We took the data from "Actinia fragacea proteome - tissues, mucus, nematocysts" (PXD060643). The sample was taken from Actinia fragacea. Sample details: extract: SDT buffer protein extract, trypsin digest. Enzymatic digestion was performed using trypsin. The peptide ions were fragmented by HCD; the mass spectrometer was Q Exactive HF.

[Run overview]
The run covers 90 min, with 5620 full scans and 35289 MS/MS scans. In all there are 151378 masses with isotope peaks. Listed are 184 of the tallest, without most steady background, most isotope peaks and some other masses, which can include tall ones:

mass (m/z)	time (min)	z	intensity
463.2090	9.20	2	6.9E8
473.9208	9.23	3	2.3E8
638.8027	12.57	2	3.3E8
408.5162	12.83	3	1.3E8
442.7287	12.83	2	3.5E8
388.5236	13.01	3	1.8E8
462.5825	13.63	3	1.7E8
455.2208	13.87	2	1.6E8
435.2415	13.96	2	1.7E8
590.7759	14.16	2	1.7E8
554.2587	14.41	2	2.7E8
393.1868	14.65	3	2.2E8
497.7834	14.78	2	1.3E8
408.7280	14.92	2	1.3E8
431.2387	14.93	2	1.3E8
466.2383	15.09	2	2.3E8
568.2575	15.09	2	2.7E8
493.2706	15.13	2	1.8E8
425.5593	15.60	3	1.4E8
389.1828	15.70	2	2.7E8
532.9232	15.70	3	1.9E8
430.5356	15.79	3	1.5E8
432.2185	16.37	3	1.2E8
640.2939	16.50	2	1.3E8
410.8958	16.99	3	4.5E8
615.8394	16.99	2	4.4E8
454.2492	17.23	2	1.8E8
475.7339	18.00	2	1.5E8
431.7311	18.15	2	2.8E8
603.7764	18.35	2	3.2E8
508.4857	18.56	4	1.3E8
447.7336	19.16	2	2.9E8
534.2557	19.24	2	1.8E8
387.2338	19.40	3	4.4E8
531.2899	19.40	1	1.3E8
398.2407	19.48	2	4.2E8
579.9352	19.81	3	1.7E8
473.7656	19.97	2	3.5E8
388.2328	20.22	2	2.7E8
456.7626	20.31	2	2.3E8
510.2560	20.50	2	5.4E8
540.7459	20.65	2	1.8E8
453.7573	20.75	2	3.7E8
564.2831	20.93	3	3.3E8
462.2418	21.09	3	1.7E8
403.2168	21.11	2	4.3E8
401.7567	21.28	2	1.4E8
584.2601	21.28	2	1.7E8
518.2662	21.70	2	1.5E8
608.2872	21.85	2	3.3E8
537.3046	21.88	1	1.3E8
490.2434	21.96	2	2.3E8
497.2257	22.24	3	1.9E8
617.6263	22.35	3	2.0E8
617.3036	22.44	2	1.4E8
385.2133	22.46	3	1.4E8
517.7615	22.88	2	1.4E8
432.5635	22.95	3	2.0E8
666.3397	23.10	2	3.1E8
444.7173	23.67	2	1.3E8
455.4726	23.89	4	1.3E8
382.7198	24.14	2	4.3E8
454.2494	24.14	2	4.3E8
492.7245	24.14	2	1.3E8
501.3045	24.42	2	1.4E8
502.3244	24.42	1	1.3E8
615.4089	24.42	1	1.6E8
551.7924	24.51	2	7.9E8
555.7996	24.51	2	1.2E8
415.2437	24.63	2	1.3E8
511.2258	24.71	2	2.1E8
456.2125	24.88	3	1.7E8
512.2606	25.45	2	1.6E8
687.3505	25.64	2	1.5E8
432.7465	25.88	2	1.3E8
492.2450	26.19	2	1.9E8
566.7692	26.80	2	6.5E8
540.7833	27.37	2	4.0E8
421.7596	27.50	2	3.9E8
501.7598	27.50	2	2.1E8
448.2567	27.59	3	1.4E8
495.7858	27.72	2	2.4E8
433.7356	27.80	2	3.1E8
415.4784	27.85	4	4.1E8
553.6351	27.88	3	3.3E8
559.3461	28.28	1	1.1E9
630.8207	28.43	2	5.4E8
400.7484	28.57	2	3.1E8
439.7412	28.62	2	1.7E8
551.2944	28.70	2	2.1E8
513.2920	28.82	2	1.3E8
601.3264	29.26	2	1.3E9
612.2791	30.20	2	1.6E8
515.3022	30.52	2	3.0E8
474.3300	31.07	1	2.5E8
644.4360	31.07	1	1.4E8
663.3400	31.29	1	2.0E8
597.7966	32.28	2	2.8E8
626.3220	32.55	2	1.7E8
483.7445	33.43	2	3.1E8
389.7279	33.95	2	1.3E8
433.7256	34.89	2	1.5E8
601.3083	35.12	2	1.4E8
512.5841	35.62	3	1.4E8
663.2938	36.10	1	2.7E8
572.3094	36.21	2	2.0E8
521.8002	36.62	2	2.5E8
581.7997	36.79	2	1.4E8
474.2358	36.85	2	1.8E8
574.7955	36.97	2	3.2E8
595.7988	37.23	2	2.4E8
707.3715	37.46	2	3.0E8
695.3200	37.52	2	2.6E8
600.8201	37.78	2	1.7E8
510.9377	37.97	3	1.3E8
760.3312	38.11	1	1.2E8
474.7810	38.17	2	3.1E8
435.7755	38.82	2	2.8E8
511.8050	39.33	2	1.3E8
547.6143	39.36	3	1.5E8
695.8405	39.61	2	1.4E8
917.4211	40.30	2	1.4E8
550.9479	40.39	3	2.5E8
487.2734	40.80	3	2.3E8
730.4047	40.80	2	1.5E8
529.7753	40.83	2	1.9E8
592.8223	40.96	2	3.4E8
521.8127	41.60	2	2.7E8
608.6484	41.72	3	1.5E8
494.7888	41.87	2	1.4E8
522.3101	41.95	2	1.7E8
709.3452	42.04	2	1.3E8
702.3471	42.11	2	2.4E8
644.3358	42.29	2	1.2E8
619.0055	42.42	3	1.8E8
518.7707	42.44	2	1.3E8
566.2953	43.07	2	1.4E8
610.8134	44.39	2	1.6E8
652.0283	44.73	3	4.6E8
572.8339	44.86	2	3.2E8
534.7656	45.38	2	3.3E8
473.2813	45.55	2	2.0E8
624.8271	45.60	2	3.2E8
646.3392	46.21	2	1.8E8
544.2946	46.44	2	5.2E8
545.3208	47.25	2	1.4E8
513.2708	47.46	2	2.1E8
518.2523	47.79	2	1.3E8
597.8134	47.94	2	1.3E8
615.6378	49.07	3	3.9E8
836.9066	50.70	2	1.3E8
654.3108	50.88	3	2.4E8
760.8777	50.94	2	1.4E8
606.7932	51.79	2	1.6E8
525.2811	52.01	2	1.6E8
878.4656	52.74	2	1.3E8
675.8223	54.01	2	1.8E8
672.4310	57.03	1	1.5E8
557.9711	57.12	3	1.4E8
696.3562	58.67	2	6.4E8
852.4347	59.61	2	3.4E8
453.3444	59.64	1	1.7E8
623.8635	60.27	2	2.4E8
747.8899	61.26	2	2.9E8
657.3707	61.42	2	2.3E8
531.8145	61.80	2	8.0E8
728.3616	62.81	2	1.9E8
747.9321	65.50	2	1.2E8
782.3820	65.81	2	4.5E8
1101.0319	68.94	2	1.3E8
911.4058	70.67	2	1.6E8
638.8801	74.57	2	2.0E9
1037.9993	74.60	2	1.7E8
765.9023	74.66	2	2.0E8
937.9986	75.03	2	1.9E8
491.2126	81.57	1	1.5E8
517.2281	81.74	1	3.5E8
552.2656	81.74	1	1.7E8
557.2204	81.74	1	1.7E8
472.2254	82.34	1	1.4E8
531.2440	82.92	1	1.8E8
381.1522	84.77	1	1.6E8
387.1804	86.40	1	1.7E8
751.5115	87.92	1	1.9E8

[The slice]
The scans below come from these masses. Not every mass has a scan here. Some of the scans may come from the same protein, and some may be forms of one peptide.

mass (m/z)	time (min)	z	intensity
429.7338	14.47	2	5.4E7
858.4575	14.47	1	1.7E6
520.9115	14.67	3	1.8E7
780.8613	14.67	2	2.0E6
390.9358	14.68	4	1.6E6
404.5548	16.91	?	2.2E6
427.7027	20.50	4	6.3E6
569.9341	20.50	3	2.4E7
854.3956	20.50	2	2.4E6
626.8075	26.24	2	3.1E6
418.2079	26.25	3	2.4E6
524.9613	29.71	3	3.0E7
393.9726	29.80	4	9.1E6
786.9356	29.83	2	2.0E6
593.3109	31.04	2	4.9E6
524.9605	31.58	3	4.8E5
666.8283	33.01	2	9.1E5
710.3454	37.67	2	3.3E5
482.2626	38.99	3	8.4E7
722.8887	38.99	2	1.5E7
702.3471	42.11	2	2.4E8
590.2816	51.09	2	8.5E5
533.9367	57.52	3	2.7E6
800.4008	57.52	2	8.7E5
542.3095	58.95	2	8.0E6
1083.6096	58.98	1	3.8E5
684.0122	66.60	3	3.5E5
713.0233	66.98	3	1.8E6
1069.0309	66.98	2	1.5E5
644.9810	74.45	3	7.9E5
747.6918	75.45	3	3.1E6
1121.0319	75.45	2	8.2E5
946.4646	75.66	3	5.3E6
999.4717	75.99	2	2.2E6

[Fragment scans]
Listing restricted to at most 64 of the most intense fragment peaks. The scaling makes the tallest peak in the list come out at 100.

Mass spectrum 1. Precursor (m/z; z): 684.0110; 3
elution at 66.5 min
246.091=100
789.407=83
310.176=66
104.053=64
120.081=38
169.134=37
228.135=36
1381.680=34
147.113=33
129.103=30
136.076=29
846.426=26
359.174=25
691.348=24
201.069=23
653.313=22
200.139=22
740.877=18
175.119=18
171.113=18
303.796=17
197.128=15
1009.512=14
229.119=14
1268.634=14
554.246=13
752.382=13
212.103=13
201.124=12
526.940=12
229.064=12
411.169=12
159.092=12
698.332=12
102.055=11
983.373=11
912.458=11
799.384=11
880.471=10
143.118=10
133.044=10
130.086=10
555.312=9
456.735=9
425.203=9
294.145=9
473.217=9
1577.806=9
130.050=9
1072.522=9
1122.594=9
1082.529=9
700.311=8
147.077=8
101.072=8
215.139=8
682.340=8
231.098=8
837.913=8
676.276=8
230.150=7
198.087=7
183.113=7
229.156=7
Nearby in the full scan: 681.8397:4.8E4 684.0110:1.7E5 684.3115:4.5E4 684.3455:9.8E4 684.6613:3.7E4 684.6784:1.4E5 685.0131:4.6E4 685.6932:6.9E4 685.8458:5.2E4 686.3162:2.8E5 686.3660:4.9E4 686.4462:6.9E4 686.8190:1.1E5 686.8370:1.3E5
Ion assignments:
  147.113 y1 +K
  310.176 y2 +Y
  425.203 y3 +D
  554.246 y4 +E
  653.313 y5 +V
  752.382 y6 +V
  880.471 y7 +K
  1009.512 y8 +E
  1122.594 y9 +L
  1381.680 y12 +GSD
  691.348 y12++
  740.877 y13++ +V
  1577.806 y14 +P
  789.407 y14++
  846.426 y15++ +N
  246.091 b2 +MN
  359.174 b3 +L
  473.217 b4 +N
  129.103 y1-H2O
  130.086 y1-NH3
  147.077 y2-NH3++
  682.340 y12-H2O++
  837.913 y15-NH3++
  229.064 b2-NH3
  169.134 int PV-CO
  197.128 int PV
  200.139 int NL-CO
  201.124 int DL-CO
  212.103 int NP
  228.135 int NL
  229.119 int DL
  102.055 imm. E
  104.053 imm. M
  136.076 imm. Y
Ranked matches:
* MNLNPVGSDLEKVVEDYK (prob. 0.99)

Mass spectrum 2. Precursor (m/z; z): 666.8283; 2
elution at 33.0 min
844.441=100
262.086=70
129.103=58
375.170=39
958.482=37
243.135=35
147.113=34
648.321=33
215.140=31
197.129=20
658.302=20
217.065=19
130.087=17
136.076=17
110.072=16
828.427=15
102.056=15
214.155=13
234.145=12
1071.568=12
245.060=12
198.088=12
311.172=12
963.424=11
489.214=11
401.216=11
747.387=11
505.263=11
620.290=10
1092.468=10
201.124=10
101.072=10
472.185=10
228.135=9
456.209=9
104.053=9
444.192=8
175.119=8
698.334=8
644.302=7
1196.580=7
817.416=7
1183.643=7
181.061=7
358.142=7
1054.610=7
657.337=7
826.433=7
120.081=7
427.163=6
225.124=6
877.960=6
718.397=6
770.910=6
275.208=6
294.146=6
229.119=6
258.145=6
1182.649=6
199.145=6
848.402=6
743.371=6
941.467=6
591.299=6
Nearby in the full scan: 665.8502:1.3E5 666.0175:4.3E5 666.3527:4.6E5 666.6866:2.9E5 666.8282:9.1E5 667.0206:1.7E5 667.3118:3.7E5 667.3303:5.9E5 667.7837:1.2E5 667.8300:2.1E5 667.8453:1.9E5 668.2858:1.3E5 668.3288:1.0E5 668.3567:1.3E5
Ion assignments:
  147.113 y1 +K
  591.299 y5
  648.321 y6 +G
  747.387 y7 +V
  844.441 y8 +P
  958.482 y9 +N
  1071.568 y10 +L
  262.086 b2 +M[+15.9949]N
  375.170 b3 +L
  489.214 b4 +N
  129.103 y1-H2O
  130.087 y1-NH3
  258.145 y2-H2O
  826.433 y8-H2O
  941.467 y9-NH3
  198.088 b2-CH4SO
  245.060 b2-NH3
  311.172 b3-CH4SO
  358.142 b3-NH3
  472.185 b4-NH3
  197.129 int PV
  201.124 int DL-CO
  215.140 int LE-CO
  225.124 int LE-H2O
  228.135 int NL
  229.119 int DL
  243.135 int LE
  456.209 int PVGSD
  102.056 imm. E
  104.053 imm. M
Ranked matches:
* M[+15.9949]NLNPVGSDLEK (prob. 0.99)

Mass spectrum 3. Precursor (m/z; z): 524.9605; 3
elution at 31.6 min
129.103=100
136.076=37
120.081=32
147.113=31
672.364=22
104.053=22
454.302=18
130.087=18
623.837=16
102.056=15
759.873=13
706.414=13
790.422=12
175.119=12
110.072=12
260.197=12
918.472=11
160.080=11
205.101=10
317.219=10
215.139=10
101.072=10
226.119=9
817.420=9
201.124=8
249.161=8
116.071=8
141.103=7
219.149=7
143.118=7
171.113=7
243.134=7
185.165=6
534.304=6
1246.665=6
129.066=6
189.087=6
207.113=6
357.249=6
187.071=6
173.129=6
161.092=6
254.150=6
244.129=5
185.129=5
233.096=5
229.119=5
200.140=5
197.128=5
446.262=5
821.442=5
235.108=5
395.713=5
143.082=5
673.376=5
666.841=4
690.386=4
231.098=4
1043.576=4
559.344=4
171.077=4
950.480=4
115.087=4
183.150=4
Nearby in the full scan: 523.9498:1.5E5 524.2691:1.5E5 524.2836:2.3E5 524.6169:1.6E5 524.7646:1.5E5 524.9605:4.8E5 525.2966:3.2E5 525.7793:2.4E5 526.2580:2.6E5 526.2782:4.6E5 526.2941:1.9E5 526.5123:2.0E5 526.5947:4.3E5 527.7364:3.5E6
Ion assignments:
  147.113 y1 +K
  260.197 y2 +L
  317.219 y3 +G
  446.262 y4 +E
  559.344 y5 +L
  706.414 y6 +F
  821.442 y7 +D
  950.480 y8 +E
  1246.665 y11 +PAK
  623.837 y11++
  672.364 y12++ +P
  129.103 y1-H2O
  130.087 y1-NH3
  102.056 imm. E
  120.081 imm. F
Ranked matches:
* KTPPAKEDFLEGLK (prob. 0.99)

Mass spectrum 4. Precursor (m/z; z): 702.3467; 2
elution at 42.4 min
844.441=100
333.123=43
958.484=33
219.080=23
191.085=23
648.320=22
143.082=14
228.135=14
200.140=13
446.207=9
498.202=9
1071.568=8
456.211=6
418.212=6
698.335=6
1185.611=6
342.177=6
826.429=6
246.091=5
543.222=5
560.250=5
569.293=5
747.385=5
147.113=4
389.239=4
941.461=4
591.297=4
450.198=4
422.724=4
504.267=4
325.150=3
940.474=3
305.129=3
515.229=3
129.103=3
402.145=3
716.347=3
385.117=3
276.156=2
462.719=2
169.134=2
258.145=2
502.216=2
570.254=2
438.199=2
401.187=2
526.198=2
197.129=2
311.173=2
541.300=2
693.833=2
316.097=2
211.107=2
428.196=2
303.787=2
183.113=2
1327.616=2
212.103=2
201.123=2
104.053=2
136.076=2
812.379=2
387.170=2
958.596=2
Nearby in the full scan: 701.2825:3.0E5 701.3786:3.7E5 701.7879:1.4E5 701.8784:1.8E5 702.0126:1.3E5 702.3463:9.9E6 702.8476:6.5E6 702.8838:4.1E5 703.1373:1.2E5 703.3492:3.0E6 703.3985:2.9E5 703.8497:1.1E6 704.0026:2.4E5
Compared with scan 2, this peptide measures about 71.04 Da heavier. The peaks in common include that scan's y1, y5, y6, y7, y8, y9 and y10. Shifted by that mass: that scan's b2 to 333.123 (b3 here), b3 to 446.207 (b4 here), b4 to 560.250 (b5 here).
Ion assignments:
  147.113 y1 +K
  276.156 y2 +E
  389.239 y3 +L
  504.267 y4 +D
  591.297 y5 +S
  648.320 y6 +G
  747.385 y7 +V
  844.441 y8 +P
  422.724 y8++
  958.484 y9 +N
  1071.568 y10 +L
  1185.611 y11 +N
  219.080 b2 +SM
  333.123 b3 +N
  446.207 b4 +L
  560.250 b5 +N
  129.103 y1-H2O
  258.145 y2-H2O
  826.429 y8-H2O
  940.474 y9-H2O
  941.461 y9-NH3
  316.097 b3-NH3
  428.196 b4-H2O
  543.222 b5-NH3
  191.085 a2
  305.129 a3
  418.212 a4
  693.833 parent-NH3++
  169.134 int PV-CO
  197.129 int PV
  200.140 int NL-CO
  212.103 int NP
  228.135 int NL
  246.091 int MN
  311.173 int NPV
  342.177 int NLN
  456.211 int PVGSD
  569.293 int PVGSDL
  104.053 imm. M
Ranked matches:
* SMNLNPVGSDLEK (prob. 0.99)

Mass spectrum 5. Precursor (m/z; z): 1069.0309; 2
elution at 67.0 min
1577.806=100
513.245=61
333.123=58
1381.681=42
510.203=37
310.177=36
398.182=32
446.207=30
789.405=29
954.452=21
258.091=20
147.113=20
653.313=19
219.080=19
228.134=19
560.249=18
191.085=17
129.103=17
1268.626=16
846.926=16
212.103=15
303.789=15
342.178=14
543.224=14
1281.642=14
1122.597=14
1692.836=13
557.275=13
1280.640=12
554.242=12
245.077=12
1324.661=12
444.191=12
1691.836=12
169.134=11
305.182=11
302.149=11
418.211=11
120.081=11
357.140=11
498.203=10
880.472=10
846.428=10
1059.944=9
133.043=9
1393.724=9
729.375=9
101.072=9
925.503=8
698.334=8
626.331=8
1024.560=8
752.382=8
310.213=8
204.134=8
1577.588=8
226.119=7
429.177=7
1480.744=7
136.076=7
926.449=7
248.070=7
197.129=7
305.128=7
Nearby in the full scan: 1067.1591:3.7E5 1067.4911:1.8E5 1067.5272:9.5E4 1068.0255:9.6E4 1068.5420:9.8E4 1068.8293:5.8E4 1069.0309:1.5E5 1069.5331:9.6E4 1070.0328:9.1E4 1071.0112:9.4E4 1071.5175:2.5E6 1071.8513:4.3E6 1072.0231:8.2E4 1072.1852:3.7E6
Compared with scan 1, this peptide measures about 87.04 Da heavier. The peaks in common include scan 1's y5, y6, y7, y9, y12, y14, y14++ and y15++. Moved by the same mass: scan 1's b2 to 333.123 (b3 here), b3 to 446.207 (b4 here), b4 to 560.249 (b5 here).
Ion assignments:
  147.113 y1 +K
  310.177 y2 +Y
  554.242 y4 +ED
  653.313 y5 +V
  752.382 y6 +V
  880.472 y7 +K
  1122.597 y9 +LE
  1324.661 y11 +SD
  1381.681 y12 +G
  1480.744 y13 +V
  1577.806 y14 +P
  789.405 y14++
  1691.836 y15 +N
  846.428 y15++
  219.080 b2 +SM
  333.123 b3 +N
  446.207 b4 +L
  560.249 b5 +N
  129.103 y1-H2O
  429.177 b4-NH3
  543.224 b5-NH3
  191.085 a2
  305.128 a3
  418.211 a4
  169.134 int PV-CO
  197.129 int PV
  212.103 int NP
  228.134 int NL
  245.077 int ED
  342.178 int NLN
  136.076 imm. Y
  846.926 y15++ isotope
  1692.836 y15 isotope
Ranked matches:
* SMNLNPVGSDLEKVVEDYK (prob. 0.99)

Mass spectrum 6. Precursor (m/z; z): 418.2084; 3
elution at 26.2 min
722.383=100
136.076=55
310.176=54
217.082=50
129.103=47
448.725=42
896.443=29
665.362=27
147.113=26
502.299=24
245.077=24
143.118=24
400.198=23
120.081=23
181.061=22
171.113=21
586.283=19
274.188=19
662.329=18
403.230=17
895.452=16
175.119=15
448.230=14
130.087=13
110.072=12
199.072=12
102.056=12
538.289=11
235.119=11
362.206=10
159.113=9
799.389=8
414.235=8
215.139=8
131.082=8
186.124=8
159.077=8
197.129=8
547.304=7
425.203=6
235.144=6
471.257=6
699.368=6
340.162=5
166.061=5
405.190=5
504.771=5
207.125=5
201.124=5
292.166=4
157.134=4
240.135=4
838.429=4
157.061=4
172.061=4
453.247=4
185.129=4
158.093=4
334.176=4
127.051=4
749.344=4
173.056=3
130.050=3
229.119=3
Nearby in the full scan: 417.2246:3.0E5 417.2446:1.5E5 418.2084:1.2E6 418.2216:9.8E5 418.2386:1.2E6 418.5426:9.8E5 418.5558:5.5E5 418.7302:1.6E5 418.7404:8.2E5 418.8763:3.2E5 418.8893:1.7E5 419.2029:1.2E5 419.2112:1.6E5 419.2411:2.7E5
Ion assignments:
  147.113 y1 +K
  310.176 y2 +Y
  425.203 y3 +D
  538.289 y4 +L
  362.206 y6++ +GK
  838.429 y7 +D
  895.452 y8 +G
  448.230 y8++
  504.771 y9++ +I
  245.077 b2 +DE
  129.103 y1-H2O
  130.087 y1-NH3
  292.166 y2-H2O
  217.082 a2
  414.235 int DGKL
  102.056 imm. E
  136.076 imm. Y
Ranked matches:
* DEIGDGKLDYK (prob. 0.99)

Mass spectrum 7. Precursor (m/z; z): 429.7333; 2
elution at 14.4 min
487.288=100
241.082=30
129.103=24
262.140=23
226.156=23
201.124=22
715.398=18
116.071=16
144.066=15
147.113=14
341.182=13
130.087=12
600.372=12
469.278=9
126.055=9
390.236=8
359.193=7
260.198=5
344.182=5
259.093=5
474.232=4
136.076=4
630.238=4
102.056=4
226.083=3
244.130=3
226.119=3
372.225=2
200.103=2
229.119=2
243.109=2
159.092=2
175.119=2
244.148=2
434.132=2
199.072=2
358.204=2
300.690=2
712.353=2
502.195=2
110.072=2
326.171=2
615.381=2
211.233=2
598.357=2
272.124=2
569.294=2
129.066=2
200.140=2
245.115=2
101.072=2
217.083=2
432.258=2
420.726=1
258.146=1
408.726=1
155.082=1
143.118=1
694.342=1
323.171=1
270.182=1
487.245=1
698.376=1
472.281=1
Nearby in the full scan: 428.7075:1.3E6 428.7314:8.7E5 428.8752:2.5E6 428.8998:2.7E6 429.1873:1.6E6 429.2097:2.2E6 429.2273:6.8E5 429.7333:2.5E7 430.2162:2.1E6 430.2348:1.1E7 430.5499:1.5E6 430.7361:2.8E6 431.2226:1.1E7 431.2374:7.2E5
Ion assignments:
  147.113 y1 +K
  262.140 y2 +D
  390.236 y3 +K
  487.288 y4 +P
  244.148 y4++
  600.372 y5 +I
  300.690 y5++
  715.398 y6 +D
  358.204 y6++
  144.066 b1 +[+42.0106]-T
  259.093 b2 +D
  712.353 b6
  129.103 y1-H2O
  130.087 y1-NH3
  244.130 y2-H2O
  245.115 y2-NH3
  372.225 y3-H2O
  469.278 y4-H2O
  698.376 y6-NH3
  241.082 b2-H2O
  694.342 b6-H2O
  116.071 a1
  344.182 a3
  420.726 parent-H2O++
  201.124 int DI-CO
  226.156 int PK
  229.119 int DI
  326.171 int DIP
  341.182 int PKD
Ranked matches:
* [+42.0106]-TDIPKDK (prob. 0.99)

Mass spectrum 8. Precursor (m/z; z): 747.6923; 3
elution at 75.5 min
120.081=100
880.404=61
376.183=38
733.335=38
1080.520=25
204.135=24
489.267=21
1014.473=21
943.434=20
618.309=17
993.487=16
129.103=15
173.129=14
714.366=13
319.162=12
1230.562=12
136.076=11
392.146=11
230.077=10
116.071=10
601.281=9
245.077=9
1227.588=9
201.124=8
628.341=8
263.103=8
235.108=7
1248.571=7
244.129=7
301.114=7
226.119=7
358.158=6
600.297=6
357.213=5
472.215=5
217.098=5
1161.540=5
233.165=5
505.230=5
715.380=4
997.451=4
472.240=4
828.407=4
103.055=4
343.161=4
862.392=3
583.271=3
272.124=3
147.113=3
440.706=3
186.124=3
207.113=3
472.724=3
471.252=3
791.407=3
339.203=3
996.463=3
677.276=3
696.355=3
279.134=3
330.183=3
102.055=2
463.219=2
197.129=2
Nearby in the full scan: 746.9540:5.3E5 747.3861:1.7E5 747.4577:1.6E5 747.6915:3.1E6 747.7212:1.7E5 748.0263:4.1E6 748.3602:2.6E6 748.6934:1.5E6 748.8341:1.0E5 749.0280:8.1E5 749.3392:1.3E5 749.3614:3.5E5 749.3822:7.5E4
Ion assignments:
  147.113 y1 +K
  204.135 y2 +G
  319.162 y3 +D
  376.183 y4 +G
  489.267 y5 +I
  618.309 y6 +E
  733.335 y7 +D
  880.404 y8 +F
  440.706 y8++
  993.487 y9 +L
  1080.520 y10 +S
  1227.588 y11 +F
  244.129 b2 +DK
  357.213 b3 +L
  472.240 b4 +D
  601.281 b5 +E
  714.366 b6 +I
  828.407 b7 +N
  943.434 b8 +D
  1014.473 b9 +A
  1161.540 b10 +F
  1248.571 b11 +S
  129.103 y1-H2O
  186.124 y2-H2O
  471.252 y5-H2O
  600.297 y6-H2O
  862.392 y8-H2O
  226.119 b2-H2O
  339.203 b3-H2O
  583.271 b5-H2O
  696.355 b6-H2O
  463.219 b8-H2O++
  996.463 b9-H2O
  997.451 b9-NH3
  1230.562 b11-H2O
  173.129 int SL-CO
  201.124 int SL
  207.113 int FS-CO
  217.098 int FS-H2O
  230.077 int ND
  235.108 int FS
  245.077 int DE
  263.103 int FD
  301.114 int NDA
  343.161 int IND
  358.158 int LDE
  392.146 int FDE
  505.230 int LFDE
  102.055 imm. E
  120.081 imm. F
Ranked matches:
* DKLDEINDAFSLFDEIGDGK (prob. 0.99)

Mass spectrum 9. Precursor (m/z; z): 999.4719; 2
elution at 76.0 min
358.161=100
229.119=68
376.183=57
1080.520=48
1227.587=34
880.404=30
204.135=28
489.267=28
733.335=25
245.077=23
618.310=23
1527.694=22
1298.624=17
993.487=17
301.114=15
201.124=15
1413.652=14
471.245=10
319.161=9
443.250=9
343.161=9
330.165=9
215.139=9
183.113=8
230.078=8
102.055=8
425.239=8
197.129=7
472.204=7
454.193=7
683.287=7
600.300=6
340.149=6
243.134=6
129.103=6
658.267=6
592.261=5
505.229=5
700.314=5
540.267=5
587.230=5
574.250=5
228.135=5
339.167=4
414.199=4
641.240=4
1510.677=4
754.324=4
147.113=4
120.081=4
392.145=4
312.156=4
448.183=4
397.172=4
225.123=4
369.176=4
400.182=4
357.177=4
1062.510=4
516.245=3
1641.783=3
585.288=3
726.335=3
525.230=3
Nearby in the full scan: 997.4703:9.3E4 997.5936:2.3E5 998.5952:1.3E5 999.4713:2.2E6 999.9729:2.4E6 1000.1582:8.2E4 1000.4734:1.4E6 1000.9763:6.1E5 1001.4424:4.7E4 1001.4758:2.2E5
Relative to scan 8, the neutral mass is about 243.13 Da lighter. The peaks in common include scan 8's y4, y5, y6, y7, y8, y9, y10 and y11. Shifted by that mass: that scan's b4 to 229.119 (b2 here), b5 to 358.161 (b3 here), b6 to 471.245 (b4 here), b7 to 585.288 (b5 here), b8 to 700.314 (b6 here).
Ion assignments:
  147.113 y1 +K
  204.135 y2 +G
  319.161 y3 +D
  376.183 y4 +G
  489.267 y5 +I
  618.310 y6 +E
  733.335 y7 +D
  880.404 y8 +F
  993.487 y9 +L
  1080.520 y10 +S
  1227.587 y11 +F
  1298.624 y12 +A
  1413.652 y13 +D
  1527.694 y14 +N
  229.119 b2 +LD
  358.161 b3 +E
  471.245 b4 +I
  585.288 b5 +N
  700.314 b6 +D
  129.103 y1-H2O
  600.300 y6-H2O
  1062.510 y10-H2O
  1510.677 y14-NH3
  340.149 b3-H2O
  683.287 b6-NH3
  754.324 b7-NH3
  201.124 a2
  330.165 a3
  443.250 a4
  215.139 int EI-CO
  225.123 int EI-H2O
  228.135 int IN
  230.078 int ND
  243.134 int EI
  245.077 int DE
  301.114 int NDA
  339.167 int EIN-H2O
  343.161 int IND
  357.177 int EIN
  392.145 int FDE
  414.199 int INDA
  448.183 int NDAF
  472.204 int DEIN
  505.229 int LFDE
  102.055 imm. E
  120.081 imm. F
Ranked matches:
* LDEINDAFSLFDEIGDGK (prob. 0.99)

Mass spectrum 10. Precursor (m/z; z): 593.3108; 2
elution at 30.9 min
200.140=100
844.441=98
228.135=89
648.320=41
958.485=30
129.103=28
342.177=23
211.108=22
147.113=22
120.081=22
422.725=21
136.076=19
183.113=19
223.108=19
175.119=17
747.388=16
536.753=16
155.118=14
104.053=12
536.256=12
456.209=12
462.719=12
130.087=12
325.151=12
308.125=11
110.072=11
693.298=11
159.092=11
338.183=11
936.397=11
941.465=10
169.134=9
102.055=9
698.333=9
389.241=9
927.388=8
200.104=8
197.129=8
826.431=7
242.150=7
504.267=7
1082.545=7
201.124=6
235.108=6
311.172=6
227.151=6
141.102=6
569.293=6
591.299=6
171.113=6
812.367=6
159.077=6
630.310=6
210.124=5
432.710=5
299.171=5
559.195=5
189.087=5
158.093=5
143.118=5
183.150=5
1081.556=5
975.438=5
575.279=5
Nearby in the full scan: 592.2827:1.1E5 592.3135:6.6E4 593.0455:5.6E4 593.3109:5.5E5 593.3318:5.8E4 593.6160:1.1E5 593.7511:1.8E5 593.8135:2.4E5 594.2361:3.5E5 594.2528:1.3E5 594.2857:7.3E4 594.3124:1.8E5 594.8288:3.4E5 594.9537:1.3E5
Relative to scan 4, the neutral mass is about 218.07 Da lighter. Shared peaks include that scan's y3, y4, y5, y6, y7, y8, y8++ and y9. Moved by the same mass: that scan's b4 to 228.135 (b2 here), b5 to 342.177 (b3 here).
Ion assignments:
  147.113 y1 +K
  389.241 y3 +LE
  504.267 y4 +D
  591.299 y5 +S
  648.320 y6 +G
  747.388 y7 +V
  844.441 y8 +P
  422.725 y8++
  958.485 y9 +N
  228.135 b2 +NL
  342.177 b3 +N
  129.103 y1-H2O
  130.087 y1-NH3
  630.310 y6-H2O
  826.431 y8-H2O
  941.465 y9-NH3
  210.124 b2-H2O
  211.108 b2-NH3
  325.151 b3-NH3
  200.140 a2
  169.134 int PV-CO
  197.129 int PV
  311.172 int NPV
  456.209 int PVGSD
  569.293 int PVGSDL
  102.055 imm. E
Ranked matches:
* NLNPVGSDLEK (prob. 0.99)

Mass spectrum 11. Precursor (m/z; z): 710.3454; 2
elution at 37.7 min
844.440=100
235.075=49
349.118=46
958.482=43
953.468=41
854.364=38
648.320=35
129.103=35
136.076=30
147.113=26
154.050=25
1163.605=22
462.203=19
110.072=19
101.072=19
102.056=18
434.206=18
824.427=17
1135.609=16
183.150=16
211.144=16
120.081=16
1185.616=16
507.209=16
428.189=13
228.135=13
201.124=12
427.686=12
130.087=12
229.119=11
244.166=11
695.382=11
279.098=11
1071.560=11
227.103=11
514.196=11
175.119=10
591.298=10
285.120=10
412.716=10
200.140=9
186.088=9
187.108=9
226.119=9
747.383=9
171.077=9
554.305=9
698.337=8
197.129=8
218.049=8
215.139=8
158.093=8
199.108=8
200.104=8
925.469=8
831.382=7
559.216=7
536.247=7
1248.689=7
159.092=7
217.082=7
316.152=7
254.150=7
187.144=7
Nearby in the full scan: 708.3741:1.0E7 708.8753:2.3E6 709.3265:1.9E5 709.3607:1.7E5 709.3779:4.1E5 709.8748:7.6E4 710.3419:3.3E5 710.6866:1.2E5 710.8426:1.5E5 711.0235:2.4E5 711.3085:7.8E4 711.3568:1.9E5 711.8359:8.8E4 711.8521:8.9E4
Relative to scan 4, this peptide measures about 16.00 Da heavier. The peaks in common include that scan's y1, y5, y6, y7, y8, y9, y10 and y11. Moved by the same mass: scan 4's b2 to 235.075, b3 to 349.118, b4 to 462.203.
Ion assignments:
  147.113 y1 +K
  591.298 y5
  648.320 y6 +G
  747.383 y7 +V
  844.440 y8 +P
  958.482 y9 +N
  1071.560 y10 +L
  1185.616 y11 +N
  235.075 b2 +SM[+15.9949]
  349.118 b3 +N
  462.203 b4 +L
  129.103 y1-H2O
  130.087 y1-NH3
  316.152 y6-NH3++
  171.077 b2-CH4SO
  285.120 b3-CH4SO
  559.216 b5-NH3
  434.206 a4
  254.150 int PVG
  102.056 imm. E
Ranked matches:
* SM[+15.9949]NLNPVGSDLEK (prob. 0.99)

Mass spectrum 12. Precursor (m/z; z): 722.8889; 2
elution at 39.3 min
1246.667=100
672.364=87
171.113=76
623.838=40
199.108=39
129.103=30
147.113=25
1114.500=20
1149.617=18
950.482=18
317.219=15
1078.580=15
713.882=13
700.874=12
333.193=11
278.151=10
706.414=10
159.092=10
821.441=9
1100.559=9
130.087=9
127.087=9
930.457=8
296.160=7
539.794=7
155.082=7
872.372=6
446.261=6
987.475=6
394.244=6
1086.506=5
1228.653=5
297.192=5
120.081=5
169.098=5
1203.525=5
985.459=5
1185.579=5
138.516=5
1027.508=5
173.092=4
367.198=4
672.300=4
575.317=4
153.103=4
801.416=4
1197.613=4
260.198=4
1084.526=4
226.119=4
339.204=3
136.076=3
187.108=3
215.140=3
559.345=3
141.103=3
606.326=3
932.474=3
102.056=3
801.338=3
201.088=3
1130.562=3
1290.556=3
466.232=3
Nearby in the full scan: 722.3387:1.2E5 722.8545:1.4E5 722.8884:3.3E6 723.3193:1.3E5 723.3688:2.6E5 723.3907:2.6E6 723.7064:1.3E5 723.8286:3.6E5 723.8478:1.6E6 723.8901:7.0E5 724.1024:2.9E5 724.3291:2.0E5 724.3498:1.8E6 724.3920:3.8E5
Compared with scan 3, this peptide measures about 128.10 Da lighter. Recurring here: scan 3's y4, y5, y6, y7, y8, y11, y11++ and y12++.
Ion assignments:
  147.113 y1 +K
  260.198 y2 +L
  317.219 y3 +G
  446.261 y4 +E
  559.345 y5 +L
  706.414 y6 +F
  821.441 y7 +D
  950.482 y8 +E
  1078.580 y9 +K
  539.794 y9++
  1149.617 y10 +A
  575.317 y10++
  1246.667 y11 +P
  623.838 y11++
  672.364 y12++ +P
  199.108 b2 +TP
  296.160 b3 +P
  367.198 b4 +A
  1185.579 b11
  129.103 y1-H2O
  130.087 y1-NH3
  932.474 y8-H2O
  1228.653 y11-H2O
  278.151 b3-H2O
  606.326 b6-H2O
  171.113 a2
  339.204 a4
  713.882 parent-H2O++
  141.103 int PA-CO
  169.098 int PA
  297.192 int PAK
  394.244 int PPAK
  102.056 imm. E
  120.081 imm. F
Ranked matches:
* TPPAKEDFLEGLK (prob. 0.99)
Probably mixed in: DRVDADEALEWK, 2+, precursor 723.85. Ions: y2 333.193, b6 672.300, b7 801.338, b8 872.372, b9 985.459, b10 1114.500

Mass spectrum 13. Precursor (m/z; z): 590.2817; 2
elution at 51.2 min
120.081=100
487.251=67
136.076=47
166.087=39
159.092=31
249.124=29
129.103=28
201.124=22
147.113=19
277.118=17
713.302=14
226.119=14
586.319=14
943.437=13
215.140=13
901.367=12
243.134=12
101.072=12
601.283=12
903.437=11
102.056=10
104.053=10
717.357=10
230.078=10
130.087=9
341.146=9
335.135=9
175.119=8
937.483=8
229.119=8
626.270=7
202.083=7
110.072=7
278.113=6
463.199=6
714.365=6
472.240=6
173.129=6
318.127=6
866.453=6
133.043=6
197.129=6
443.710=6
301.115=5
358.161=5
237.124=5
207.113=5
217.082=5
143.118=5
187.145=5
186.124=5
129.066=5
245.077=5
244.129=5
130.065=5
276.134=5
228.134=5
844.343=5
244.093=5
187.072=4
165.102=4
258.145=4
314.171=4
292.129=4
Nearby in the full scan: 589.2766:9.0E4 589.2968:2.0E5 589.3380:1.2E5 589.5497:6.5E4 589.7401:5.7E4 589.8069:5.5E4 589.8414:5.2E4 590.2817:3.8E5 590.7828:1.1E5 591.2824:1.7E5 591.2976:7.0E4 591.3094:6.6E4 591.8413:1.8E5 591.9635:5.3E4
Against scan 8, this peptide measures about 1061.51 Da lighter. Shared peaks include scan 8's b2, b4, b5, b6 and b8. Shifted by that mass: scan 8's y11 to 166.087 (y1 here).
Ion assignments:
  166.087 y1 +F
  237.124 y2 +A
  244.129 b2 +DK
  472.240 b4 +LD
  601.283 b5 +E
  714.365 b6 +I
  943.437 b8 +ND
  226.119 b2-H2O
  301.115 int NDA
  358.161 int LDE
  102.056 imm. E
  120.081 imm. F
Ranked matches:
* DKLDEINDAF (prob. 0.99)

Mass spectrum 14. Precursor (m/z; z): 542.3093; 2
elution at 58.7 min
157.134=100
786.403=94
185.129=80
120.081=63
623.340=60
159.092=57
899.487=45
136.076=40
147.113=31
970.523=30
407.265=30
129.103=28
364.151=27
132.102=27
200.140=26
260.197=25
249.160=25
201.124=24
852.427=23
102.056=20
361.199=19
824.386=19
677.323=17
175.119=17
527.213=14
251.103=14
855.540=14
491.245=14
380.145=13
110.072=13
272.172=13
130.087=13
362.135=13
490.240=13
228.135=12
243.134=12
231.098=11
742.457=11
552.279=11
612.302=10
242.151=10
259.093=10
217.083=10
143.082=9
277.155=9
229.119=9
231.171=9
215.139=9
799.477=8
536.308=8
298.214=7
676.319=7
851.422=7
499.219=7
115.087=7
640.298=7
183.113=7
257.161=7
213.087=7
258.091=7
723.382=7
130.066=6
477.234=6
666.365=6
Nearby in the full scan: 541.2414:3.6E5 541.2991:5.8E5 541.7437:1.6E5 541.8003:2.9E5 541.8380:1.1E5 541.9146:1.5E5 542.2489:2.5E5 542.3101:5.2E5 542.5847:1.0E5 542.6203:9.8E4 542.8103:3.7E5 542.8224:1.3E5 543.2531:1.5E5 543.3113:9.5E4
Ion assignments:
  147.113 y1 +K
  260.197 y2 +L
  407.265 y3 +F
  536.308 y4 +E
  623.340 y5 +S
  786.403 y6 +Y
  899.487 y7 +I
  970.523 y8 +A
  185.129 b2 +LA
  298.214 b3 +I
  129.103 y1-H2O
  130.087 y1-NH3
  157.134 a2
  217.083 int SE
  249.160 int IY-CO
  251.103 int YS
  277.155 int IY
  362.135 int YSE-H2O
  364.151 int SEF
  380.145 int YSE
  477.234 int SEFL
  527.213 int YSEF
  102.056 imm. E
  120.081 imm. F
  136.076 imm. Y
Ranked matches:
* LAIYSEFLK (prob. 0.99)

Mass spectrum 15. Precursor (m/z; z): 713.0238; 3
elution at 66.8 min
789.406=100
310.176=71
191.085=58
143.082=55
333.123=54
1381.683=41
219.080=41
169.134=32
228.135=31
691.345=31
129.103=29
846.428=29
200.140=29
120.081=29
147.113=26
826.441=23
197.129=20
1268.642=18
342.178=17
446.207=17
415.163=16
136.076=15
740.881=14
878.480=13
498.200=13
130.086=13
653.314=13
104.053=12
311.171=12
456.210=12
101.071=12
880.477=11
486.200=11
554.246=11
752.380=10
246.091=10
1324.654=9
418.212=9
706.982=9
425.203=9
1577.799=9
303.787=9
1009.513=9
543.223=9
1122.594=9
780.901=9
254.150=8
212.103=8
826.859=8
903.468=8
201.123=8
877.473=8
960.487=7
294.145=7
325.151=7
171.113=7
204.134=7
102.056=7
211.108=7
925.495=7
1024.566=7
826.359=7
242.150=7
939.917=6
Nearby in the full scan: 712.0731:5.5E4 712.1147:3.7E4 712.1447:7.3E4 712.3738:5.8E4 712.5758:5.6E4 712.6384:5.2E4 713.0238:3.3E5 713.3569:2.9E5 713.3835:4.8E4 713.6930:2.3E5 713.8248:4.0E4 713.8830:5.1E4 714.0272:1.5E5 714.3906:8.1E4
Same neutral mass as scan 5, at another charge and at about the same time. Shared peaks include scan 5's y6, y7, y9, y11, y12, y14, y14++ and y15++.
Ion assignments:
  147.113 y1 +K
  310.176 y2 +Y
  425.203 y3 +D
  554.246 y4 +E
  653.314 y5 +V
  752.380 y6 +V
  880.477 y7 +K
  1009.513 y8 +E
  1122.594 y9 +L
  1324.654 y11 +SD
  1381.683 y12 +G
  691.345 y12++
  740.881 y13++ +V
  1577.799 y14 +P
  789.406 y14++
  846.428 y15++ +N
  219.080 b2 +SM
  333.123 b3 +N
  446.207 b4 +L
  129.103 y1-H2O
  130.086 y1-NH3
  543.223 b5-NH3
  191.085 a2
  418.212 a4
  169.134 int PV-CO
  197.129 int PV
  200.140 int NL-CO
  212.103 int NP
  228.135 int NL
  246.091 int MN
  254.150 int PVG
  311.171 int NPV
  342.178 int NLN
  456.210 int PVGSD
  102.056 imm. E
  104.053 imm. M
  136.076 imm. Y
Ranked matches:
* SMNLNPVGSDLEKVVEDYK (prob. 0.99)

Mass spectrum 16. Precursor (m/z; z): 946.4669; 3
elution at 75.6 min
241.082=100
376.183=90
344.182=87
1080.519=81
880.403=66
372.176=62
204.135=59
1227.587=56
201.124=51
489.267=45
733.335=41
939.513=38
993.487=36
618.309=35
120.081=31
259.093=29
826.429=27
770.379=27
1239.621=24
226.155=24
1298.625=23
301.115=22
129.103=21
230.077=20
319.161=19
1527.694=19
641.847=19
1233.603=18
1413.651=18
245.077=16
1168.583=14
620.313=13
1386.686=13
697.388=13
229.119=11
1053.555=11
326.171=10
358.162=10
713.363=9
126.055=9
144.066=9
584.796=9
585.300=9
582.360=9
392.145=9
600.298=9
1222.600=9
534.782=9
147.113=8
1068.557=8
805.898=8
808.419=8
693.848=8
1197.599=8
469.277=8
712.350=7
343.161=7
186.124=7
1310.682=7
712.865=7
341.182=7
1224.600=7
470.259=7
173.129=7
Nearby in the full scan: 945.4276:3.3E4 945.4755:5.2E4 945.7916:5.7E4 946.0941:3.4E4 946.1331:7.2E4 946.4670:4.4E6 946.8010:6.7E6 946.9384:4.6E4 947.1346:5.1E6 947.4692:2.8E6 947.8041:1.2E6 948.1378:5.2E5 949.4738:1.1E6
Relative to scan 7, the neutral mass is about 1978.93 Da heavier. Recurring here: that scan's b1, b2, b6 and y1. Moved by the same mass, divided by the ion's charge: scan 7's y4++ to 1233.603 (y22++ here).
Ion assignments:
  147.113 y1 +K
  204.135 y2 +G
  319.161 y3 +D
  376.183 y4 +G
  489.267 y5 +I
  618.309 y6 +E
  733.335 y7 +D
  880.403 y8 +F
  993.487 y9 +L
  1080.519 y10 +S
  1227.587 y11 +F
  1298.625 y12 +A
  1413.651 y13 +D
  1527.694 y14 +N
  1233.603 y22++
  144.066 b1 +[+42.0106]-T
  259.093 b2 +D
  372.176 b3 +I
  712.350 b6 +PKD
  1068.557 b9 +KLD
  534.782 b9++
  1197.599 b10 +E
  1310.682 b11 +I
  712.865 b12++ +N
  770.379 b13++ +D
  805.898 b14++ +A
  129.103 y1-H2O
  186.124 y2-H2O
  600.298 y6-H2O
  358.162 y7-H2O++
  1224.600 y22-H2O++
  241.082 b2-H2O
  1222.600 b21-H2O++
  344.182 a3
  173.129 int SL-CO
  201.124 int SL
  226.155 int PK
  229.119 int DI
  230.077 int ND
  245.077 int DE
  301.115 int NDA
  326.171 int DIP
  341.182 int PKD
  343.161 int IND
  392.145 int FDE
  469.277 int PKDK
  582.360 int PKDKL
  697.388 int PKDKLD
  120.081 imm. F
  713.363 b12++ isotope
Ranked matches:
* [+42.0106]-TDIPKDKLDEINDAFSLFDEIGDGK (prob. 0.99)

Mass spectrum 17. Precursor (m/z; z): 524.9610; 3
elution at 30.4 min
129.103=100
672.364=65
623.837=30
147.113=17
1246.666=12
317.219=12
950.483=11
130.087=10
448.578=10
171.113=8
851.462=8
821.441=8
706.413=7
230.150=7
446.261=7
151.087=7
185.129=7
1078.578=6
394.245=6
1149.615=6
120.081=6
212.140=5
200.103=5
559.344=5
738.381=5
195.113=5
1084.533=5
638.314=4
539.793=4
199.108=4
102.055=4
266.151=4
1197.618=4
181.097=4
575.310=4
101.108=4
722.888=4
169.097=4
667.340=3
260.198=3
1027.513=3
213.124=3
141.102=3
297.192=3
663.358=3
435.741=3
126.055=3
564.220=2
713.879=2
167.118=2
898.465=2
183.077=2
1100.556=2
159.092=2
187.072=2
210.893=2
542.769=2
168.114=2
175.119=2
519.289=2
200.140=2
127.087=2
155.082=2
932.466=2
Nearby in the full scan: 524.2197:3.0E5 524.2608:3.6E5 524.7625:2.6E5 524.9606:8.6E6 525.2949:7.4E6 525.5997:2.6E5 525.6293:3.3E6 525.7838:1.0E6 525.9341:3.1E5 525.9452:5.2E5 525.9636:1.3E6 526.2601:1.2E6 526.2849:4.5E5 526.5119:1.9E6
The same precursor as scan 3. Recurring here: that scan's y4, y5, y6, y7, y8, y11, y11++ and y12++.
Ion assignments:
  147.113 y1 +K
  260.198 y2 +L
  317.219 y3 +G
  446.261 y4 +E
  559.344 y5 +L
  706.413 y6 +F
  821.441 y7 +D
  950.483 y8 +E
  1078.578 y9 +K
  539.793 y9++
  1149.615 y10 +A
  575.310 y10++
  1246.666 y11 +P
  623.837 y11++
  672.364 y12++ +P
  448.578 y12+++
  722.888 y13++ +T
  230.150 b2 +KT
  713.879 b13++
  129.103 y1-H2O
  130.087 y1-NH3
  932.466 y8-H2O
  663.358 y12-H2O++
  212.140 b2-H2O
  213.124 b2-NH3
  101.108 a1
  519.289 parent-NH3+++
  141.102 int PA-CO
  167.118 int PP-CO
  169.097 int PA
  171.113 int GL
  181.097 int TP-H2O
  187.072 int EG
  195.113 int PP
  199.108 int TP
  200.140 int AK
  266.151 int PPA
  297.192 int PAK
  394.245 int PPAK
  638.314 int PPAKED
  102.055 imm. E
  120.081 imm. F
Ranked matches:
* KTPPAKEDFLEGLK (prob. 0.99)

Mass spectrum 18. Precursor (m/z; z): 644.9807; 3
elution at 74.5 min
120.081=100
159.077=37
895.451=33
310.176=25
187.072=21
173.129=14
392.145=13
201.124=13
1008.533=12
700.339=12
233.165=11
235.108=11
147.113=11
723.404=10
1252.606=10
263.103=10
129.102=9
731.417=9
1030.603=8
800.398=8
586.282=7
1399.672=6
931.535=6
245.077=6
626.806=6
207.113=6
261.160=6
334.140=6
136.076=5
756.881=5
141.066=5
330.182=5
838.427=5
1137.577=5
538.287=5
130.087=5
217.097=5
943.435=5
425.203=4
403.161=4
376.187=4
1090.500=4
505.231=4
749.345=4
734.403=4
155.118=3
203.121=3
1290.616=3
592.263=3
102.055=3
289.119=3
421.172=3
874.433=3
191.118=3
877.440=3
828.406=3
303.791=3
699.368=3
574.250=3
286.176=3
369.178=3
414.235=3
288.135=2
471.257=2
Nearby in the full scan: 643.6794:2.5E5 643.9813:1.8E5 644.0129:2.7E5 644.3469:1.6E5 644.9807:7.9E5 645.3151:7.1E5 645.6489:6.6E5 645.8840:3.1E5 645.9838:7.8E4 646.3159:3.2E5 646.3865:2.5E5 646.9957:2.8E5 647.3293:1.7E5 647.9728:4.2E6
Compared with scan 6, the neutral mass is about 680.32 Da heavier. Shared peaks include that scan's y1, y2, y3, y4, y7 and y8.
Ion assignments:
  147.113 y1 +K
  310.176 y2 +Y
  425.203 y3 +D
  538.287 y4 +L
  723.404 y6 +GK
  838.427 y7 +D
  895.451 y8 +G
  1008.533 y9 +I
  1137.577 y10 +E
  1252.606 y11 +D
  626.806 y11++
  1399.672 y12 +F
  700.339 y12++
  756.881 y13++ +L
  800.398 y14++ +S
  187.072 b2 +DA
  334.140 b3 +F
  421.172 b4 +S
  129.102 y1-H2O
  130.087 y1-NH3
  877.440 y8-H2O
  403.161 b4-H2O
  159.077 a2
  173.129 int SL-CO
  201.124 int SL
  207.113 int FS-CO
  217.097 int FS-H2O
  233.165 int LF-CO
  235.108 int FS
  245.077 int DE
  261.160 int LF
  263.103 int FD
  376.187 int LFD
  392.145 int FDE
  414.235 int DGKL
  505.231 int LFDE
  102.055 imm. E
  120.081 imm. F
  136.076 imm. Y
Ranked matches:
* DAFSLFDEIGDGKLDYK (prob. 0.99)

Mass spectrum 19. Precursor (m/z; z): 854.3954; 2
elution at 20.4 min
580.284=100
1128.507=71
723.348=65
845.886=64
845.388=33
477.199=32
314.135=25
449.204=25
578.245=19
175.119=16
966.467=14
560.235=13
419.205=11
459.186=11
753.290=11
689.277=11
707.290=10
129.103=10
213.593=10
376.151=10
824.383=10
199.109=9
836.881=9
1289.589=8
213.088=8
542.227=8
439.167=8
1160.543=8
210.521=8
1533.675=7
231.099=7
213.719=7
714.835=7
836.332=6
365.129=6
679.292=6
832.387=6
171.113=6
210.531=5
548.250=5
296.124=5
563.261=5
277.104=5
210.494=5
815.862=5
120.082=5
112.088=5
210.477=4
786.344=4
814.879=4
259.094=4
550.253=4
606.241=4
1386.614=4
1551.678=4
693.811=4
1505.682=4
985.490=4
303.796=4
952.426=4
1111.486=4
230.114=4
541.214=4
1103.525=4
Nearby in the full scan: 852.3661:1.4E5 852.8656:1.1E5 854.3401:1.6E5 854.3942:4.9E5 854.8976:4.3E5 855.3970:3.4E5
Ion assignments:
  175.119 y1 +R
  580.284 y5
  966.467 y9
  1103.525 y10 +H
  1160.543 y11 +G
  1289.589 y12 +E
  723.348 y13++ +R
  419.205 b3 +FDR
  548.250 b4 +E
  1128.507 b10
  1386.614 b13 +SGN
  693.811 b13++
  1533.675 b14 +F
  563.261 y5-NH3
  714.835 y13-NH3++
  1111.486 b10-NH3
  1505.682 a14
  845.388 parent-H2O++
  845.886 parent-NH3++
  112.088 imm. R-NH3
  120.082 imm. F
Ranked matches:
* FDREGHGTIDSGNFR (prob. 0.99)

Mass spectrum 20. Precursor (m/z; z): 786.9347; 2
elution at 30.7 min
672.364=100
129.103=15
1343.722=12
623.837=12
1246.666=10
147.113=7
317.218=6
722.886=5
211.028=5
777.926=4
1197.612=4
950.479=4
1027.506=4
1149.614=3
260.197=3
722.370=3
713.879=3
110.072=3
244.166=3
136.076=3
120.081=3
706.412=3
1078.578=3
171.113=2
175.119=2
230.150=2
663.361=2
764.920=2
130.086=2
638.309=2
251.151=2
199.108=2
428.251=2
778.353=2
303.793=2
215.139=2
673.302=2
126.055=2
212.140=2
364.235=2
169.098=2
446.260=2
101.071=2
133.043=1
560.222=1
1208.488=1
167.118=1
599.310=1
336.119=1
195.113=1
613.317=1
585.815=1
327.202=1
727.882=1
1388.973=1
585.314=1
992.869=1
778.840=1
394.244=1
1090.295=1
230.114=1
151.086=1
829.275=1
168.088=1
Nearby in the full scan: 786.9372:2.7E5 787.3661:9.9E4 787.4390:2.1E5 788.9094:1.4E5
Same neutral mass as scan 3, in a different charge state. Shared peaks include scan 3's y2, y3, y4, y6, y8, y11, y11++ and y12++.
Ion assignments:
  147.113 y1 +K
  260.197 y2 +L
  317.218 y3 +G
  446.260 y4 +E
  706.412 y6 +FL
  950.479 y8 +ED
  1078.578 y9 +K
  1149.614 y10 +A
  1246.666 y11 +P
  623.837 y11++
  1343.722 y12 +P
  672.364 y12++
  722.886 y13++ +T
  230.150 b2 +KT
  327.202 b3 +P
  713.879 b13++
  129.103 y1-H2O
  130.086 y1-NH3
  428.251 y4-H2O
  663.361 y12-H2O++
  212.140 b2-H2O
  777.926 parent-H2O++
  167.118 int PP-CO
  169.098 int PA
  171.113 int GL
  195.113 int PP
  199.108 int TP
  394.244 int PPAK
  638.309 int PPAKED
  120.081 imm. F
Ranked matches:
* KTPPAKEDFLEGLK (prob. 0.99)

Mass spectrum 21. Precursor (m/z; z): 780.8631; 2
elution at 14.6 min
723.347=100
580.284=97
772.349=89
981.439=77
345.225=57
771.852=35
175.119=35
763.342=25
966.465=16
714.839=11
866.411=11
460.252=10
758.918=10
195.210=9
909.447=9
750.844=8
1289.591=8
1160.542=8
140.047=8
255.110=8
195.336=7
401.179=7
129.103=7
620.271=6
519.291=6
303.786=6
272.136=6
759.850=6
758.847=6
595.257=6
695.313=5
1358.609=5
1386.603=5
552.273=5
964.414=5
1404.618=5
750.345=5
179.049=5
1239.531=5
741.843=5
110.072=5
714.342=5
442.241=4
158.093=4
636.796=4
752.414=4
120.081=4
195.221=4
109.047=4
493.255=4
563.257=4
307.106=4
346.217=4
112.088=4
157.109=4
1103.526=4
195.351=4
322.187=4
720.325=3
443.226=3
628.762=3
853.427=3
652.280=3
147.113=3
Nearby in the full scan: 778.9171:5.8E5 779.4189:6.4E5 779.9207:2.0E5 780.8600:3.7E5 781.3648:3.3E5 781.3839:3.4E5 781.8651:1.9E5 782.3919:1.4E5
Relative to scan 19, the neutral mass is about 147.06 Da lighter. The peaks in common include that scan's y1, y5, y9, y10, y11, y12 and y13++. Moved by the same mass, divided by the ion's charge: scan 19's b3 to 272.136 (b2 here), b4 to 401.179 (b3 here), b10 to 981.439 (b9 here), b13 to 1239.531 (b12 here), b13++ to 620.271 (b12++ here).
Ion assignments:
  175.119 y1 +R
  322.187 y2 +F
  493.255 y4 +GN
  580.284 y5 +S
  695.313 y6 +D
  909.447 y8 +TI
  966.465 y9 +G
  1103.526 y10 +H
  1160.542 y11 +G
  1289.591 y12 +E
  723.347 y13++ +R
  272.136 b2 +DR
  401.179 b3 +E
  595.257 b5 +GH
  652.280 b6 +G
  866.411 b8 +TI
  981.439 b9 +D
  1239.531 b12 +SGN
  620.271 b12++
  1386.603 b13 +F
  157.109 y1-H2O
  158.093 y1-NH3
  714.342 y13-H2O++
  714.839 y13-NH3++
  255.110 b2-NH3
  964.414 b9-NH3
  1358.609 a13
  771.852 parent-H2O++
  772.349 parent-NH3++
  110.072 imm. H
  112.088 imm. R-NH3
  120.081 imm. F
Ranked matches:
* DREGHGTIDSGNFR (prob. 0.99)

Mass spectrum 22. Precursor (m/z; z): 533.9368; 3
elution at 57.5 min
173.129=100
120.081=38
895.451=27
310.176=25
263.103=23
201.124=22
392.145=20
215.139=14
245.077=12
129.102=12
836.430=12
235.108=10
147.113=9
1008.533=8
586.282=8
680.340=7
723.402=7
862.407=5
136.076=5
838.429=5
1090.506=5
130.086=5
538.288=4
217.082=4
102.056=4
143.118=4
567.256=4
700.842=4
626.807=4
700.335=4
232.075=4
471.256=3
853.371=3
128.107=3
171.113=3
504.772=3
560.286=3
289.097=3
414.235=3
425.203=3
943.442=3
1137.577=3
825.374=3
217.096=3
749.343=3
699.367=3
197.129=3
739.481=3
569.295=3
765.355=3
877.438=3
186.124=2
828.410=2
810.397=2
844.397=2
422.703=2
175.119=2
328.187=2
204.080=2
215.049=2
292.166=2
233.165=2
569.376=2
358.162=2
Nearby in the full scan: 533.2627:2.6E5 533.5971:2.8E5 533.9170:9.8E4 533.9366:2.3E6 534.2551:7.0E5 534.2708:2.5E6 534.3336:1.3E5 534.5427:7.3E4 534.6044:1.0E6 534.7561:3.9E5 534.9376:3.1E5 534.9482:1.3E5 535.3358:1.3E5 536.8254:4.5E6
Against scan 18, the neutral mass is about 333.13 Da lighter. Shared peaks include that scan's y4, y6, y7, y8, y9, y10, y11++ and y12++.
Ion assignments:
  147.113 y1 +K
  310.176 y2 +Y
  425.203 y3 +D
  538.288 y4 +L
  723.402 y6 +GK
  838.429 y7 +D
  895.451 y8 +G
  1008.533 y9 +I
  504.772 y9++
  1137.577 y10 +E
  569.295 y10++
  626.807 y11++ +D
  700.335 y12++ +F
  201.124 b2 +SL
  129.102 y1-H2O
  130.086 y1-NH3
  292.166 y2-H2O
  877.438 y8-H2O
  560.286 y10-H2O++
  173.129 a2
  143.118 int IG-CO
  171.113 int IG
  186.124 int GK
  217.082 int DE-CO
  235.108 int FD-CO
  245.077 int DE
  263.103 int FD
  358.162 int DEI
  392.145 int FDE
  414.235 int DGKL
  102.056 imm. E
  120.081 imm. F
  136.076 imm. Y
  700.842 y12++ isotope
Ranked matches:
* SLFDEIGDGKLDYK (prob. 0.99)

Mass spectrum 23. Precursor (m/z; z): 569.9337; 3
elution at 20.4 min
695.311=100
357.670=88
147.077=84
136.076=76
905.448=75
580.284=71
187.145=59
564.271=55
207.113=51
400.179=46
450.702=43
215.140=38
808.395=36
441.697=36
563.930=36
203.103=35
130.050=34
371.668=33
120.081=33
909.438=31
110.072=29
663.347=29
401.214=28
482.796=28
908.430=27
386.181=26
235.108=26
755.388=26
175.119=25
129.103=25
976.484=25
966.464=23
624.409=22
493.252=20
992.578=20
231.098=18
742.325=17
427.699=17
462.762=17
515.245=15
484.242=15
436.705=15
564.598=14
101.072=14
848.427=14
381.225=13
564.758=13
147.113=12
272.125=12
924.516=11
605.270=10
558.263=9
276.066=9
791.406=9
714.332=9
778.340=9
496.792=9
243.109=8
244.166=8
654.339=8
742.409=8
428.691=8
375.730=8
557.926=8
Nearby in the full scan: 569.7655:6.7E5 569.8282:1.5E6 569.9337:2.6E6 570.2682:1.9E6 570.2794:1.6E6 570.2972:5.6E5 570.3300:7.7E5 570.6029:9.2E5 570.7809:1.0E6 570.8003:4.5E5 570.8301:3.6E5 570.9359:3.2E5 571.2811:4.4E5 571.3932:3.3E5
Same neutral mass as scan 19, at another charge and at about the same time. Shared peaks include scan 19's y1, y5 and y9.
Ion assignments:
  175.119 y1 +R
  493.252 y4 +GNF
  580.284 y5 +S
  695.311 y6 +D
  808.395 y7 +I
  909.438 y8 +T
  966.464 y9 +G
  605.270 b5
  742.325 b6 +H
  371.668 b6++
  400.179 b7++ +G
  450.702 b8++ +T
  564.758 b10++ +ID
  441.697 b8-H2O++
  235.108 a2
  714.332 a6
  563.930 parent-H2O+++
  110.072 imm. H
  120.081 imm. F
Ranked matches:
* FDREGHGTIDSGNFR (prob. 0.99)

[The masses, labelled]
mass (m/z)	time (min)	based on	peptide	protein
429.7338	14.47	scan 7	[+42.0106]-TDIPKDK	Myosin-2 essential light chain-like (A0A6P8J4P7)
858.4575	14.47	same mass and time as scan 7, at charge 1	[+42.0106]-TDIPKDK	Myosin-2 essential light chain-like (A0A6P8J4P7)
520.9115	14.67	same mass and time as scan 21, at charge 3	DREGHGTIDSGNFR	Myosin-2 essential light chain-like (A0A6P8J4P7)
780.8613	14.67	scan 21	DREGHGTIDSGNFR	Myosin-2 essential light chain-like (A0A6P8J4P7)
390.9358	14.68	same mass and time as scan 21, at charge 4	DREGHGTIDSGNFR	Myosin-2 essential light chain-like (A0A6P8J4P7)
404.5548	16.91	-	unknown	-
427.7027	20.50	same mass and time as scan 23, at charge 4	FDREGHGTIDSGNFR	Myosin-2 essential light chain-like (A0A6P8J4P7)
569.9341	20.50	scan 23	FDREGHGTIDSGNFR	Myosin-2 essential light chain-like (A0A6P8J4P7)
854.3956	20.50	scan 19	FDREGHGTIDSGNFR	Myosin-2 essential light chain-like (A0A6P8J4P7)
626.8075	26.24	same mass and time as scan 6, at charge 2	DEIGDGKLDYK	Myosin-2 essential light chain-like (A0A6P8J4P7)
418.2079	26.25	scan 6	DEIGDGKLDYK	Myosin-2 essential light chain-like (A0A6P8J4P7)
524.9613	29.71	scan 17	KTPPAKEDFLEGLK	Myosin-2 essential light chain-like (A0A6P8J4P7)
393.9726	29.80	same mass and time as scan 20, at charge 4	KTPPAKEDFLEGLK	Myosin-2 essential light chain-like (A0A6P8J4P7)
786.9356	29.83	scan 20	KTPPAKEDFLEGLK	Myosin-2 essential light chain-like (A0A6P8J4P7)
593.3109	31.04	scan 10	NLNPVGSDLEK	Myosin-2 essential light chain-like (A0A6P8J4P7)
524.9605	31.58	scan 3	KTPPAKEDFLEGLK	Myosin-2 essential light chain-like (A0A6P8J4P7)
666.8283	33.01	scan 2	M[+15.9949]NLNPVGSDLEK	Myosin-2 essential light chain-like (A0A6P8J4P7)
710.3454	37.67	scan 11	SM[+15.9949]NLNPVGSDLEK	Myosin-2 essential light chain-like (A0A6P8J4P7)
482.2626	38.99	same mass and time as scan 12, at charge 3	TPPAKEDFLEGLK	Myosin-2 essential light chain-like (A0A6P8J4P7)
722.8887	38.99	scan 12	TPPAKEDFLEGLK	Myosin-2 essential light chain-like (A0A6P8J4P7)
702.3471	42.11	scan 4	SMNLNPVGSDLEK	Myosin-2 essential light chain-like (A0A6P8J4P7)
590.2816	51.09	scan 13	DKLDEINDAF	Myosin-2 essential light chain-like (A0A6P8J4P7)
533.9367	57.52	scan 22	SLFDEIGDGKLDYK	Myosin-2 essential light chain-like (A0A6P8J4P7)
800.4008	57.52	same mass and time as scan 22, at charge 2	SLFDEIGDGKLDYK	Myosin-2 essential light chain-like (A0A6P8J4P7)
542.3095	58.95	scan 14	LAIYSEFLK	Myosin-2 essential light chain-like (A0A6P8J4P7)
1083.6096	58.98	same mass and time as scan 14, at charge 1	LAIYSEFLK	Myosin-2 essential light chain-like (A0A6P8J4P7)
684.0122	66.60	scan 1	MNLNPVGSDLEKVVEDYK	Myosin-2 essential light chain-like (A0A6P8J4P7)
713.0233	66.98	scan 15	SMNLNPVGSDLEKVVEDYK	Myosin-2 essential light chain-like (A0A6P8J4P7)
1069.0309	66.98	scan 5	SMNLNPVGSDLEKVVEDYK	Myosin-2 essential light chain-like (A0A6P8J4P7)
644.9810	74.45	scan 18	DAFSLFDEIGDGKLDYK	Myosin-2 essential light chain-like (A0A6P8J4P7)
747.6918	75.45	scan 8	DKLDEINDAFSLFDEIGDGK	Myosin-2 essential light chain-like (A0A6P8J4P7)
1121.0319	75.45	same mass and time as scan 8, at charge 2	DKLDEINDAFSLFDEIGDGK	Myosin-2 essential light chain-like (A0A6P8J4P7)
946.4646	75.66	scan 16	[+42.0106]-TDIPKDKLDEINDAFSLFDEIGDGK	Myosin-2 essential light chain-like (A0A6P8J4P7)
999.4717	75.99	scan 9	LDEINDAFSLFDEIGDGK	Myosin-2 essential light chain-like (A0A6P8J4P7)

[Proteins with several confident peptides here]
- Scans 1, 2, 3, 4, 5, 6, 7, 8, 9, 10, 11, 12, 13, 14, 15, 16, 17, 18, 19, 20, 21, 22 and 23: 18 peptides of Myosin-2 essential light chain-like (LOC116306524, A0A6P8J4P7, Actinia tenebrosa). These scans cover residues 2-30, 38-56, 67-89 and 91-105 of its 148 residues.